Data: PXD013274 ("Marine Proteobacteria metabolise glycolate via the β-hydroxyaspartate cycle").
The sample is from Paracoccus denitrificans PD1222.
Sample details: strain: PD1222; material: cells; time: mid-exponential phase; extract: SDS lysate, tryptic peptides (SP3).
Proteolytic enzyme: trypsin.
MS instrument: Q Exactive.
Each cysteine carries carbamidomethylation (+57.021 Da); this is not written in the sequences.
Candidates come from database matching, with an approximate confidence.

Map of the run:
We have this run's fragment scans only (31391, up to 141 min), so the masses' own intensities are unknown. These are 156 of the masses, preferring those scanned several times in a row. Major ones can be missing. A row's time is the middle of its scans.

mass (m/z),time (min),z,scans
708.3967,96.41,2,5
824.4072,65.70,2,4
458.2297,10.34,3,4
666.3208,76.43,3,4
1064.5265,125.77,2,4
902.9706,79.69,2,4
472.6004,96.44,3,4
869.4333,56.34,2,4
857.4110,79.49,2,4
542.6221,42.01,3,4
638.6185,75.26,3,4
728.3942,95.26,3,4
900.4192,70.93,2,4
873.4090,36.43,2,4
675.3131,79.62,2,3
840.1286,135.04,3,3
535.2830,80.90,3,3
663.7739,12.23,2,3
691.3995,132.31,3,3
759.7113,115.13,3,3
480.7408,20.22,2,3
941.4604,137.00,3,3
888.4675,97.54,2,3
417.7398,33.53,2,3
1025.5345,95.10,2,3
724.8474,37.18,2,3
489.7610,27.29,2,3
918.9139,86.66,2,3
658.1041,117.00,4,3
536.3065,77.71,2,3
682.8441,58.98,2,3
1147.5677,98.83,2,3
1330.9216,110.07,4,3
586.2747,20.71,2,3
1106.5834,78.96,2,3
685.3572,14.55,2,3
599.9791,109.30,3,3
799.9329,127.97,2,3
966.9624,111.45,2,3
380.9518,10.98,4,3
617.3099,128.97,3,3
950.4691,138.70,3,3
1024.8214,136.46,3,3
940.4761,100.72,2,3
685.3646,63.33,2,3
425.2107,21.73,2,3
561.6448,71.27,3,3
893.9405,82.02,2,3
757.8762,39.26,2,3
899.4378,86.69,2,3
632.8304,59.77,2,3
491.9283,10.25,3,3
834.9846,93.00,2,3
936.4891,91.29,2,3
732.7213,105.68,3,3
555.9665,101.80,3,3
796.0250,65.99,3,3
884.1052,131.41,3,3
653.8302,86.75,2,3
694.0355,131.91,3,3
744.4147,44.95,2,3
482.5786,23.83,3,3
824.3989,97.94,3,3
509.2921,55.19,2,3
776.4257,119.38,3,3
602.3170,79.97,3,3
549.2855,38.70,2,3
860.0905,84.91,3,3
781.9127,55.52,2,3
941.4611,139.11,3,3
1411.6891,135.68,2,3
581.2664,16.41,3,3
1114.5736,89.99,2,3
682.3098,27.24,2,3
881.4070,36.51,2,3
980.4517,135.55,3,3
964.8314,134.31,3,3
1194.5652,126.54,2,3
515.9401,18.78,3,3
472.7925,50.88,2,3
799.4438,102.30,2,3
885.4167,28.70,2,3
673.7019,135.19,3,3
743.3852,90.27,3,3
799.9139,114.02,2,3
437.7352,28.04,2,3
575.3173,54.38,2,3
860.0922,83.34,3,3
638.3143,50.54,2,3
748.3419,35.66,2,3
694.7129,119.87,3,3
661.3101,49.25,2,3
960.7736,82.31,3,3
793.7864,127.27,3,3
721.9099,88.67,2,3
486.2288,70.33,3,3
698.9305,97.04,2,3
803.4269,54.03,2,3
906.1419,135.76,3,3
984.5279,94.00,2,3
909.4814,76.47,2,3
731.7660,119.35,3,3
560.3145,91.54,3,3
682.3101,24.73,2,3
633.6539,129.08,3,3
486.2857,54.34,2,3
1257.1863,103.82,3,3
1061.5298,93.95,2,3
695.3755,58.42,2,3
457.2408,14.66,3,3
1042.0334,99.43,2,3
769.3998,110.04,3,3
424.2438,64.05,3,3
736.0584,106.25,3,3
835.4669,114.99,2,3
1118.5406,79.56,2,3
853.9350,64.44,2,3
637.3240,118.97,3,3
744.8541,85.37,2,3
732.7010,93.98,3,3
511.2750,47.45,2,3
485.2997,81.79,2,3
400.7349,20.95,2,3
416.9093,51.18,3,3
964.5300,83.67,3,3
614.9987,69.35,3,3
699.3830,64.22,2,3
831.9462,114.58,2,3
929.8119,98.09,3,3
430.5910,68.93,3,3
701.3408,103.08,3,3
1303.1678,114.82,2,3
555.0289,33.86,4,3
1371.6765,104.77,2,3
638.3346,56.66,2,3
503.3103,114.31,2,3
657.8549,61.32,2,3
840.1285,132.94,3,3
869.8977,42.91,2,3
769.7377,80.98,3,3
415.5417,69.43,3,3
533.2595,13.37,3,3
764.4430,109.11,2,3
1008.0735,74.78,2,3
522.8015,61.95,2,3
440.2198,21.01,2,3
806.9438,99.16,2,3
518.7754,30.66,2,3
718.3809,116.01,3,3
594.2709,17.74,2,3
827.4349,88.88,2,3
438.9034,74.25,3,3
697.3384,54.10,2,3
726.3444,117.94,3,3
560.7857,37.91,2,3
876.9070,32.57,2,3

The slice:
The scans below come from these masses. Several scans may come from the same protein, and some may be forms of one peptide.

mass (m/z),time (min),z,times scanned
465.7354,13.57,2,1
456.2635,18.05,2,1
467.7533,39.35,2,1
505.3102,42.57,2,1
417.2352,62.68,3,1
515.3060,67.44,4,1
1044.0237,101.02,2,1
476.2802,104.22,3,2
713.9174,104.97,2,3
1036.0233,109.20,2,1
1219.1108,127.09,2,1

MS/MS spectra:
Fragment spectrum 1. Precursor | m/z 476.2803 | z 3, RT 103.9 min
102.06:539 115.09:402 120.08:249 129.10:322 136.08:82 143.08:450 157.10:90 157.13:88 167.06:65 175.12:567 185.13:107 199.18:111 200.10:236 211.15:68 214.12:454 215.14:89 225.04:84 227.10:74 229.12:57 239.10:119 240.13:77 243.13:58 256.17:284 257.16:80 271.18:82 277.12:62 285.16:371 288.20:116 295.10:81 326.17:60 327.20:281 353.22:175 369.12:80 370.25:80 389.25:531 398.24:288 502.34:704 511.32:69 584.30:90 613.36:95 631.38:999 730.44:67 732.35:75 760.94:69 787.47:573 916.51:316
Possible identities:
* AAAALIEGVELTLR - 0.99
Peak assignments:
| m/z | ion |
|---|---|
| 175.12 | y1 |
| 288.20 | y2 |
| 389.25 | y3 |
| 502.34 | y4 |
| 631.38 | y5 |
| 730.44 | y6 |
| 787.47 | y7 |
| 916.51 | y8 |
| 143.08 | b2 |
| 214.12 | b3 |
| 285.16 | b4 |
| 398.24 | b5 |
| 511.32 | b6 |
| 271.18 | y2-NH3 |
| 613.36 | y5-H2O |
| 115.09 | a2 |
| 257.16 | a4 |
| 370.25 | a5 |
| 129.10 | GV-CO internal |
| 157.10 | GV internal |
| 157.13 | AL-CO internal |
| 185.13 | AL internal |
| 215.14 | LT internal |
| 229.12 | VE internal |
| 243.13 | IE internal |
| 256.17 | AAL internal |
| 327.20 | AAAL internal |
| 102.06 | immonium E |

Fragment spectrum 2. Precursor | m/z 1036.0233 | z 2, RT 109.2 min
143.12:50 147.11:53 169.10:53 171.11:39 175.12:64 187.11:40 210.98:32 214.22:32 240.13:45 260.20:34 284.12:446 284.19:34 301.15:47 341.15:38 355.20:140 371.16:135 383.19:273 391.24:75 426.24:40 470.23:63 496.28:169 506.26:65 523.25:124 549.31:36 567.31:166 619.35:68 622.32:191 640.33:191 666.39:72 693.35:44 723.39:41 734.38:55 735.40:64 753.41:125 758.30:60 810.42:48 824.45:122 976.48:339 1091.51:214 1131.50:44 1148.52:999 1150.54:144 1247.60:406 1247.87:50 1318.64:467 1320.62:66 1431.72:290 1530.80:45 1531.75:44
Possible identities:
* GLSPADVLAVGDGANDLDMLK - 0.99
Peak assignments:
| m/z | ion |
|---|---|
| 147.11 | y1 |
| 260.20 | y2 |
| 391.24 | y3 |
| 506.26 | y4 |
| 619.35 | y5 |
| 734.38 | y6 |
| 976.48 | y9 |
| 1091.51 | y10 |
| 1148.52 | y11 |
| 1247.60 | y12 |
| 1318.64 | y13 |
| 1431.72 | y14 |
| 1530.80 | y15 |
| 171.11 | b2 |
| 355.20 | b4 |
| 426.24 | b5 |
| 640.33 | b7 |
| 753.41 | b8 |
| 824.45 | b9 |
| 1131.50 | y11-NH3 |
| 240.13 | b3-H2O |
| 523.25 | b6-H2O |
| 622.32 | b7-H2O |
| 735.40 | b8-H2O |
| 1320.62 | b15-NH3 |
| 143.12 | a2 |
| 169.10 | PA internal |
| 284.12 | PAD internal |
| 371.16 | SPAD internal |
| 383.19 | PADV internal |
| 496.28 | PADVL internal |
| 567.31 | PADVLA internal |

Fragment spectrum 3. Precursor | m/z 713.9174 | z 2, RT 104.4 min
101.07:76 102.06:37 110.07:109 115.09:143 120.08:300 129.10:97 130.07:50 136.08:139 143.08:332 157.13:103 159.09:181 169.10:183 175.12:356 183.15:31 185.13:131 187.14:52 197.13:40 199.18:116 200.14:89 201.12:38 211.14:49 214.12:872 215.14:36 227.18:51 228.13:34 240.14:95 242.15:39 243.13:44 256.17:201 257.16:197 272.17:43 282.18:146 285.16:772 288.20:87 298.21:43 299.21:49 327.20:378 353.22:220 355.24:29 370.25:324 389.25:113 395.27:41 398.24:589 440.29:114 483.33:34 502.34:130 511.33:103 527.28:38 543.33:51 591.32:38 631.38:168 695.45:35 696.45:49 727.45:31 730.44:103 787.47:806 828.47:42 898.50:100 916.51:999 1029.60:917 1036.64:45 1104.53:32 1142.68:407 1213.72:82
Same neutral mass as scan 1, at another charge. Shared peaks include that scan's y1, y2, y3, y4, y5, y6, y7 and y8.
Possible identities:
* AAAALIEGVELTLR - 0.99
Peak assignments:
| m/z | ion |
|---|---|
| 175.12 | y1 |
| 288.20 | y2 |
| 389.25 | y3 |
| 502.34 | y4 |
| 631.38 | y5 |
| 730.44 | y6 |
| 787.47 | y7 |
| 916.51 | y8 |
| 1029.60 | y9 |
| 1142.68 | y10 |
| 1213.72 | y11 |
| 143.08 | b2 |
| 214.12 | b3 |
| 285.16 | b4 |
| 398.24 | b5 |
| 511.33 | b6 |
| 898.50 | y8-H2O |
| 115.09 | a2 |
| 257.16 | a4 |
| 370.25 | a5 |
| 483.33 | a6 |
| 157.13 | AL-CO internal |
| 185.13 | AL internal |
| 187.14 | LT-CO internal |
| 197.13 | LT-H2O internal |
| 199.18 | LI-CO internal |
| 215.14 | LT internal |
| 227.18 | LI internal |
| 243.13 | IE internal |
| 256.17 | AAL internal |
| 298.21 | ALI internal |
| 327.20 | AAAL internal |
| 102.06 | immonium E |

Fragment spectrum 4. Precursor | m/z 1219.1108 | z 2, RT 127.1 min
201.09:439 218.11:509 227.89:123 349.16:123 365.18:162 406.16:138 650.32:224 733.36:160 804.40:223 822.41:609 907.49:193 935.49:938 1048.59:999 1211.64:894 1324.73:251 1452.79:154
Possible identities:
* INHGDLTALLYLQGYAAEEFAQ - 0.90
Peak assignments:
| m/z | ion |
|---|---|
| 218.11 | y2 |
| 365.18 | y3 |
| 650.32 | b6 |
| 822.41 | b8 |
| 935.49 | b9 |
| 1048.59 | b10 |
| 1211.64 | b11 |
| 1324.73 | b12 |
| 1452.79 | b13 |
| 201.09 | y2-NH3 |
| 733.36 | b7-H2O |
| 804.40 | b8-H2O |
| 406.16 | EEF internal |

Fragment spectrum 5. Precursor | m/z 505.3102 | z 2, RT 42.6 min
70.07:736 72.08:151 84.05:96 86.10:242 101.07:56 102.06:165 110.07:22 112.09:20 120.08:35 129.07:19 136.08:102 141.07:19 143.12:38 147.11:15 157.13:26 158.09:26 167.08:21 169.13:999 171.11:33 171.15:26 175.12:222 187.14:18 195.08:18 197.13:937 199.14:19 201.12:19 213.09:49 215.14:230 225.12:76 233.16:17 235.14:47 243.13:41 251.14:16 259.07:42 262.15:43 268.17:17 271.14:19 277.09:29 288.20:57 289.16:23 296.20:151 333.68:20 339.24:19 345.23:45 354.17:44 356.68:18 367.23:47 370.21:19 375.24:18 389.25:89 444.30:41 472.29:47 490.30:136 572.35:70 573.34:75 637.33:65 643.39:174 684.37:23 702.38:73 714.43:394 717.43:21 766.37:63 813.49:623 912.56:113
Possible identities:
* PVVAAQVGLR - 0.99
Peak assignments:
| m/z | ion |
|---|---|
| 175.12 | y1 |
| 288.20 | y2 |
| 345.23 | y3 |
| 444.30 | y4 |
| 572.35 | y5 |
| 643.39 | y6 |
| 714.43 | y7 |
| 813.49 | y8 |
| 912.56 | y9 |
| 197.13 | b2 |
| 296.20 | b3 |
| 367.23 | b4 |
| 158.09 | y1-NH3 |
| 169.13 | a2 |
| 339.24 | a4 |
| 143.12 | VA-CO internal |
| 171.11 | VA internal |
| 171.15 | VV-CO internal |
| 199.14 | VV internal |
| 271.14 | AAQ internal |
| 370.21 | VAAQ internal |
| 70.07 | immonium P |
| 72.08 | immonium V |
| 84.05 | immonium Q-NH3 |
| 86.10 | immonium L/I |
| 101.07 | immonium Q |
| 112.09 | immonium R-NH3 |

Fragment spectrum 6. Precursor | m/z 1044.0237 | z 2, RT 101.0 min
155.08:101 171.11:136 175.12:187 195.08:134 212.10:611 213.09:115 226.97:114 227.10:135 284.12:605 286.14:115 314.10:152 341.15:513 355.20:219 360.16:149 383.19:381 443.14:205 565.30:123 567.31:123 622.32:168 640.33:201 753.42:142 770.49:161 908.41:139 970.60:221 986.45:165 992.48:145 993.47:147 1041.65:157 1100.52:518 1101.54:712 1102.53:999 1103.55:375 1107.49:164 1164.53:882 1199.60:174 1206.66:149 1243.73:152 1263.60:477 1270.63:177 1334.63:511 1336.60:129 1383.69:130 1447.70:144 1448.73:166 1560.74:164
Relative to scan 2, this peptide measures about 16.00 Da heavier. The peaks in common include that scan's b2, b4, b7 and b8. Moved by the same mass: that scan's y9 to 992.48, y10 to 1107.49, y11 to 1164.53, y12 to 1263.60, y13 to 1334.63.
Possible identities:
* GLSPADVLAVGDGANDLDM[Oxidation]LK - 0.90
Peak assignments:
| m/z | ion |
|---|---|
| 992.48 | y9 |
| 1107.49 | y10 |
| 1164.53 | y11 |
| 1263.60 | y12 |
| 1334.63 | y13 |
| 1447.70 | y14 |
| 171.11 | b2 |
| 355.20 | b4 |
| 640.33 | b7 |
| 753.42 | b8 |
| 1100.52 | y11-CH4SO |
| 1270.63 | y13-CH4SO |
| 622.32 | b7-H2O |
| 284.12 | PAD internal |
| 286.14 | ADV internal |
| 383.19 | PADV internal |
| 567.31 | PADVLA internal |

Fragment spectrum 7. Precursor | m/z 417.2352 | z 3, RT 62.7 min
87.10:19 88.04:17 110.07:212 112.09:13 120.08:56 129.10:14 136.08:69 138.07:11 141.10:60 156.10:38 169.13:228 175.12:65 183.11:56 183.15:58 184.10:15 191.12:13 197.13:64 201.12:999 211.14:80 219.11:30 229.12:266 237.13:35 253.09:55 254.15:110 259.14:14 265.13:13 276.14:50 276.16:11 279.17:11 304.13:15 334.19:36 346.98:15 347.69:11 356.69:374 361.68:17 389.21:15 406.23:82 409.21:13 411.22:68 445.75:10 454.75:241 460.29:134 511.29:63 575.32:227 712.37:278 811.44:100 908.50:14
Possible identities:
* DLLPVHDALTR - 0.99
Peak assignments:
| m/z | ion |
|---|---|
| 175.12 | y1 |
| 276.16 | y2 |
| 460.29 | y4 |
| 575.32 | y5 |
| 712.37 | y6 |
| 356.69 | y6(2+) |
| 811.44 | y7 |
| 406.23 | y7(2+) |
| 908.50 | y8 |
| 454.75 | y8(2+) |
| 511.29 | y9(2+) |
| 229.12 | b2 |
| 259.14 | y2-NH3 |
| 347.69 | y6-H2O(2+) |
| 88.04 | a1 |
| 201.12 | a2 |
| 169.13 | PV-CO internal |
| 183.15 | LP-CO internal |
| 197.13 | PV internal |
| 211.14 | LP internal |
| 237.13 | VH internal |
| 253.09 | HD internal |
| 334.19 | PVH internal |
| 110.07 | immonium H |
| 112.09 | immonium R-NH3 |

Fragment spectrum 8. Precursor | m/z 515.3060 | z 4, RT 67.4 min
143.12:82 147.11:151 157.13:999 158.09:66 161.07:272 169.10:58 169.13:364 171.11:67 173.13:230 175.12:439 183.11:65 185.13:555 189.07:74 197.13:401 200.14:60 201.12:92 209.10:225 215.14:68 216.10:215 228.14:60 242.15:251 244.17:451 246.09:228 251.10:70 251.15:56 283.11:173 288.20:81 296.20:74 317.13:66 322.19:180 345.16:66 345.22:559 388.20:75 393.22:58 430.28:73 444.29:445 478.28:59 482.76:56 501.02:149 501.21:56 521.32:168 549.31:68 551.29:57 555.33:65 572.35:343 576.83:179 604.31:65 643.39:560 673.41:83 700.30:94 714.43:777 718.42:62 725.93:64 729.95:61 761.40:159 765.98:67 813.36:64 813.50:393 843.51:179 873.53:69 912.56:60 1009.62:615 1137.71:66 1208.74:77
Relative to scan 5, the neutral mass is about 1048.59 Da heavier. Shared peaks include scan 5's y2, y3, y4, y5, y6, y7, y8 and y9.
Possible identities:
* LAGMGVALHAKPVVAAQVGLR - 0.99
Peak assignments:
| m/z | ion |
|---|---|
| 175.12 | y1 |
| 288.20 | y2 |
| 345.22 | y3 |
| 444.29 | y4 |
| 572.35 | y5 |
| 643.39 | y6 |
| 714.43 | y7 |
| 813.50 | y8 |
| 912.56 | y9 |
| 1009.62 | y10 |
| 1137.71 | y11 |
| 1208.74 | y12 |
| 673.41 | y13(2+) |
| 729.95 | y14(2+) |
| 843.51 | y17(2+) |
| 185.13 | b2 |
| 242.15 | b3 |
| 158.09 | y1-NH3 |
| 555.33 | y5-NH3 |
| 157.13 | a2 |
| 143.12 | VA-CO internal |
| 161.07 | GM-CO internal |
| 169.13 | PV-CO internal |
| 171.11 | VA internal |
| 189.07 | GM internal |
| 197.13 | PV internal |
| 200.14 | AK internal |
| 209.10 | HA internal |
| 228.14 | QV internal |
| 246.09 | GMG internal |
| 251.15 | LH internal |
| 296.20 | PVV internal |
| 317.13 | AGMG internal |
| 322.19 | ALH internal |
| 345.16 | GMGV internal |

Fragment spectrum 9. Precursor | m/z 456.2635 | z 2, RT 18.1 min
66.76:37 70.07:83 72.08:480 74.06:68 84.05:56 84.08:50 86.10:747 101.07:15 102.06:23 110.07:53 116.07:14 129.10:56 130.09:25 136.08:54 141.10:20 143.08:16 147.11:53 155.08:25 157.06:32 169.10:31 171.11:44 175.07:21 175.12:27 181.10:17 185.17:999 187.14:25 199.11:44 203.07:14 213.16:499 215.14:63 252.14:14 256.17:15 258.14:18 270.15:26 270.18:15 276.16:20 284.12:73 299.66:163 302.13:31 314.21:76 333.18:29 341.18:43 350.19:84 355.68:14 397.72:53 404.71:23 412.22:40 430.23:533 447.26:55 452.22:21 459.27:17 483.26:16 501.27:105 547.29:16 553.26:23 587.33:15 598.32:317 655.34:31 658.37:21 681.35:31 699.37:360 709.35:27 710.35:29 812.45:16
Possible identities:
* VITPAPGEK - 0.99
Peak assignments:
| m/z | ion |
|---|---|
| 147.11 | y1 |
| 276.16 | y2 |
| 333.18 | y3 |
| 430.23 | y4 |
| 501.27 | y5 |
| 598.32 | y6 |
| 299.66 | y6(2+) |
| 699.37 | y7 |
| 350.19 | y7(2+) |
| 812.45 | y8 |
| 213.16 | b2 |
| 314.21 | b3 |
| 129.10 | y1-H2O |
| 130.09 | y1-NH3 |
| 258.14 | y2-H2O |
| 412.22 | y4-H2O |
| 483.26 | y5-H2O |
| 681.35 | y7-H2O |
| 341.18 | y7-H2O(2+) |
| 397.72 | y8-H2O(2+) |
| 185.17 | a2 |
| 447.26 | prec-H2O(2+) |
| 141.10 | PA-CO internal |
| 155.08 | PG internal |
| 169.10 | PA internal |
| 171.11 | TP-CO internal |
| 181.10 | TP-H2O internal |
| 187.14 | IT-CO internal |
| 199.11 | TP internal |
| 215.14 | IT internal |
| 252.14 | TPA-H2O internal |
| 270.15 | TPA internal |
| 284.12 | PGE internal |
| 452.22 | PAPGE internal |
| 70.07 | immonium P |
| 72.08 | immonium V |
| 74.06 | immonium T |
| 84.05 | immonium E-H2O |
| 84.08 | immonium K-NH3 |
| 86.10 | immonium L/I |
| 102.06 | immonium E |

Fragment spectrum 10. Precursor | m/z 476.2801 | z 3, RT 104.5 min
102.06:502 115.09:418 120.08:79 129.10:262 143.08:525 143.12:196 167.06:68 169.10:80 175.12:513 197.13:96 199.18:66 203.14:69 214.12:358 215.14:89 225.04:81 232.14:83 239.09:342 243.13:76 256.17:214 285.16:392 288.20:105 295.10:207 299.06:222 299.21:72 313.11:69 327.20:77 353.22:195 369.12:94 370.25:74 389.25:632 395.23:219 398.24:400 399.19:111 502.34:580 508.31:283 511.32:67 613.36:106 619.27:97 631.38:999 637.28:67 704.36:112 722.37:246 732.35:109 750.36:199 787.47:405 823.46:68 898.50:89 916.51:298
Same precursor as scan 1. Recurring here: scan 1's b6, y1, y2, y3, y4, y5, y7 and y8.
Possible identities:
* AAAALIEGVELTLR - 0.99
Peak assignments:
| m/z | ion |
|---|---|
| 175.12 | y1 |
| 288.20 | y2 |
| 389.25 | y3 |
| 502.34 | y4 |
| 631.38 | y5 |
| 787.47 | y7 |
| 916.51 | y8 |
| 143.08 | b2 |
| 214.12 | b3 |
| 285.16 | b4 |
| 398.24 | b5 |
| 511.32 | b6 |
| 613.36 | y5-H2O |
| 898.50 | y8-H2O |
| 115.09 | a2 |
| 370.25 | a5 |
| 197.13 | LT-H2O internal |
| 215.14 | LT internal |
| 243.13 | IE internal |
| 256.17 | AAL internal |
| 327.20 | AAAL internal |
| 102.06 | immonium E |

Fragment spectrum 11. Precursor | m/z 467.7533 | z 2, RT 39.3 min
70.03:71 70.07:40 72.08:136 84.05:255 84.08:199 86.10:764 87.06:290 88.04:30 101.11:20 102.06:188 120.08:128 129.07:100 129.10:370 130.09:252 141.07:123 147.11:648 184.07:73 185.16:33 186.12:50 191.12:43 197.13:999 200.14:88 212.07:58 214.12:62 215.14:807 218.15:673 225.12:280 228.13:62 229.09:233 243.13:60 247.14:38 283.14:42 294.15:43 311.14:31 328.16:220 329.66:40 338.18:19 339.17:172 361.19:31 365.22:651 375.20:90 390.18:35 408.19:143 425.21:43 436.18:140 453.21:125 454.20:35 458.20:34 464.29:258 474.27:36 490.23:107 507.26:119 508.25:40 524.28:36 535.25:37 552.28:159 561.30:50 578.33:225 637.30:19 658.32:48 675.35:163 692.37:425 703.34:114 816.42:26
Possible identities:
* ELNNVFAK - 0.99
Peak assignments:
| m/z | ion |
|---|---|
| 147.11 | y1 |
| 218.15 | y2 |
| 365.22 | y3 |
| 464.29 | y4 |
| 578.33 | y5 |
| 692.37 | y6 |
| 243.13 | b2 |
| 129.10 | y1-H2O |
| 130.09 | y1-NH3 |
| 200.14 | y2-H2O |
| 561.30 | y5-NH3 |
| 675.35 | y6-NH3 |
| 338.18 | y6-NH3(2+) |
| 225.12 | b2-H2O |
| 339.17 | b3-H2O |
| 453.21 | b4-H2O |
| 552.28 | b5-H2O |
| 102.06 | a1 |
| 215.14 | a2 |
| 186.12 | NV-CO internal |
| 214.12 | NV internal |
| 228.13 | LN internal |
| 229.09 | NN internal |
| 247.14 | VF internal |
| 328.16 | NNV internal |
| 361.19 | NVF internal |
| 72.08 | immonium V |
| 84.05 | immonium E-H2O |
| 84.08 | immonium K-NH3 |
| 86.10 | immonium L/I |
| 87.06 | immonium N |
| 101.11 | immonium K |
| 120.08 | immonium F |

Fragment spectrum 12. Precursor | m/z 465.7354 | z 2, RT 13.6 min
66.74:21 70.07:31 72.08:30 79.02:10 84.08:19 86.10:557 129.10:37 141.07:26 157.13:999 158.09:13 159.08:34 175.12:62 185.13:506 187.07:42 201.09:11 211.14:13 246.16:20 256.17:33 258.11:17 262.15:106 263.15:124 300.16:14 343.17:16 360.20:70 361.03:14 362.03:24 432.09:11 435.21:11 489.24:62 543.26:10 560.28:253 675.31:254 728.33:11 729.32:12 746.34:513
Possible identities:
* ALADAENAR - 0.99
Peak assignments:
| m/z | ion |
|---|---|
| 175.12 | y1 |
| 246.16 | y2 |
| 360.20 | y3 |
| 489.24 | y4 |
| 560.28 | y5 |
| 675.31 | y6 |
| 746.34 | y7 |
| 185.13 | b2 |
| 256.17 | b3 |
| 158.09 | y1-NH3 |
| 343.17 | y3-NH3 |
| 543.26 | y5-NH3 |
| 728.33 | y7-H2O |
| 729.32 | y7-NH3 |
| 157.13 | a2 |
| 159.08 | AD-CO internal |
| 187.07 | AD internal |
| 201.09 | AE internal |
| 258.11 | ADA internal |
| 300.16 | LAD internal |
| 86.10 | immonium L/I |

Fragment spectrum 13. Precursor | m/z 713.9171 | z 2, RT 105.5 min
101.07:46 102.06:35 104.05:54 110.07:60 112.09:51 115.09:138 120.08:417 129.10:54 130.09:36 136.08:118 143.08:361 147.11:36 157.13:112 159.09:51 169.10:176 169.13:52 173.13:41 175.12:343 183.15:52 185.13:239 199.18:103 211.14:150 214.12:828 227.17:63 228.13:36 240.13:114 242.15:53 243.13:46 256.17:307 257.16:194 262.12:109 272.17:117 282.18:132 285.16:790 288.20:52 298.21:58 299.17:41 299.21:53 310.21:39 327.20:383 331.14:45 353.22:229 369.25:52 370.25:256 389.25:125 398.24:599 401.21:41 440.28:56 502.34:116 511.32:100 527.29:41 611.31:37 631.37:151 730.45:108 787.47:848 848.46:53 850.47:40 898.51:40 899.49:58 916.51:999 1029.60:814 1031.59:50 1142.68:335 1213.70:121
Same neutral mass as scan 1, at another charge, but 2 min later. The peaks in common include scan 1's y1, y2, y3, y4, y5, y6, y7 and y8.
Possible identities:
* AAAALIEGVELTLR - 0.99
Peak assignments:
| m/z | ion |
|---|---|
| 175.12 | y1 |
| 288.20 | y2 |
| 389.25 | y3 |
| 502.34 | y4 |
| 631.37 | y5 |
| 730.45 | y6 |
| 787.47 | y7 |
| 916.51 | y8 |
| 1029.60 | y9 |
| 1142.68 | y10 |
| 143.08 | b2 |
| 214.12 | b3 |
| 285.16 | b4 |
| 398.24 | b5 |
| 511.32 | b6 |
| 898.51 | y8-H2O |
| 899.49 | y8-NH3 |
| 115.09 | a2 |
| 257.16 | a4 |
| 370.25 | a5 |
| 157.13 | AL-CO internal |
| 185.13 | AL internal |
| 199.18 | LI-CO internal |
| 227.17 | LI internal |
| 243.13 | IE internal |
| 256.17 | AAL internal |
| 298.21 | ALI internal |
| 327.20 | AAAL internal |
| 369.25 | AALI internal |
| 102.06 | immonium E |
| 112.09 | immonium R-NH3 |

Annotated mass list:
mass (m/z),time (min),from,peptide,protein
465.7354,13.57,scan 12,ALADAENAR,grpE
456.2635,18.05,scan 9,VITPAPGEK,grpE
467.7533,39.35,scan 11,ELNNVFAK,grpE
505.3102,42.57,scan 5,PVVAAQVGLR,Phosphoserine phosphatase (A1B080)
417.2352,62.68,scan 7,DLLPVHDALTR,grpE
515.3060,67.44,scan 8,LAGMGVALHAKPVVAAQVGLR,Phosphoserine phosphatase (A1B080)
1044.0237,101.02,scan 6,GLSPADVLAVGDGANDLDM[Oxidation]LK,Phosphoserine phosphatase (A1B080)
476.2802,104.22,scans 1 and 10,AAAALIEGVELTLR,grpE
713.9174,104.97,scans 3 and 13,AAAALIEGVELTLR,grpE
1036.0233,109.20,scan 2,GLSPADVLAVGDGANDLDMLK,Phosphoserine phosphatase (A1B080)
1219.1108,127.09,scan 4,INHGDLTALLYLQGYAAEEFAQ,Phosphoserine phosphatase (A1B080)

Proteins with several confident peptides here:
- Scans 1, 3, 7, 9, 10, 11, 12 and 13: 5 peptides of Protein GrpE (grpE, A1AXY1). These scans cover residues 45-53, 74-84, 95-116 and 121-129 of its 179 residues.
- Scans 2, 4, 5, 6 and 8: 4 peptides of Phosphoserine phosphatase (Pden_0812, A1B080). These scans cover residues 228-291 of its 291 residues.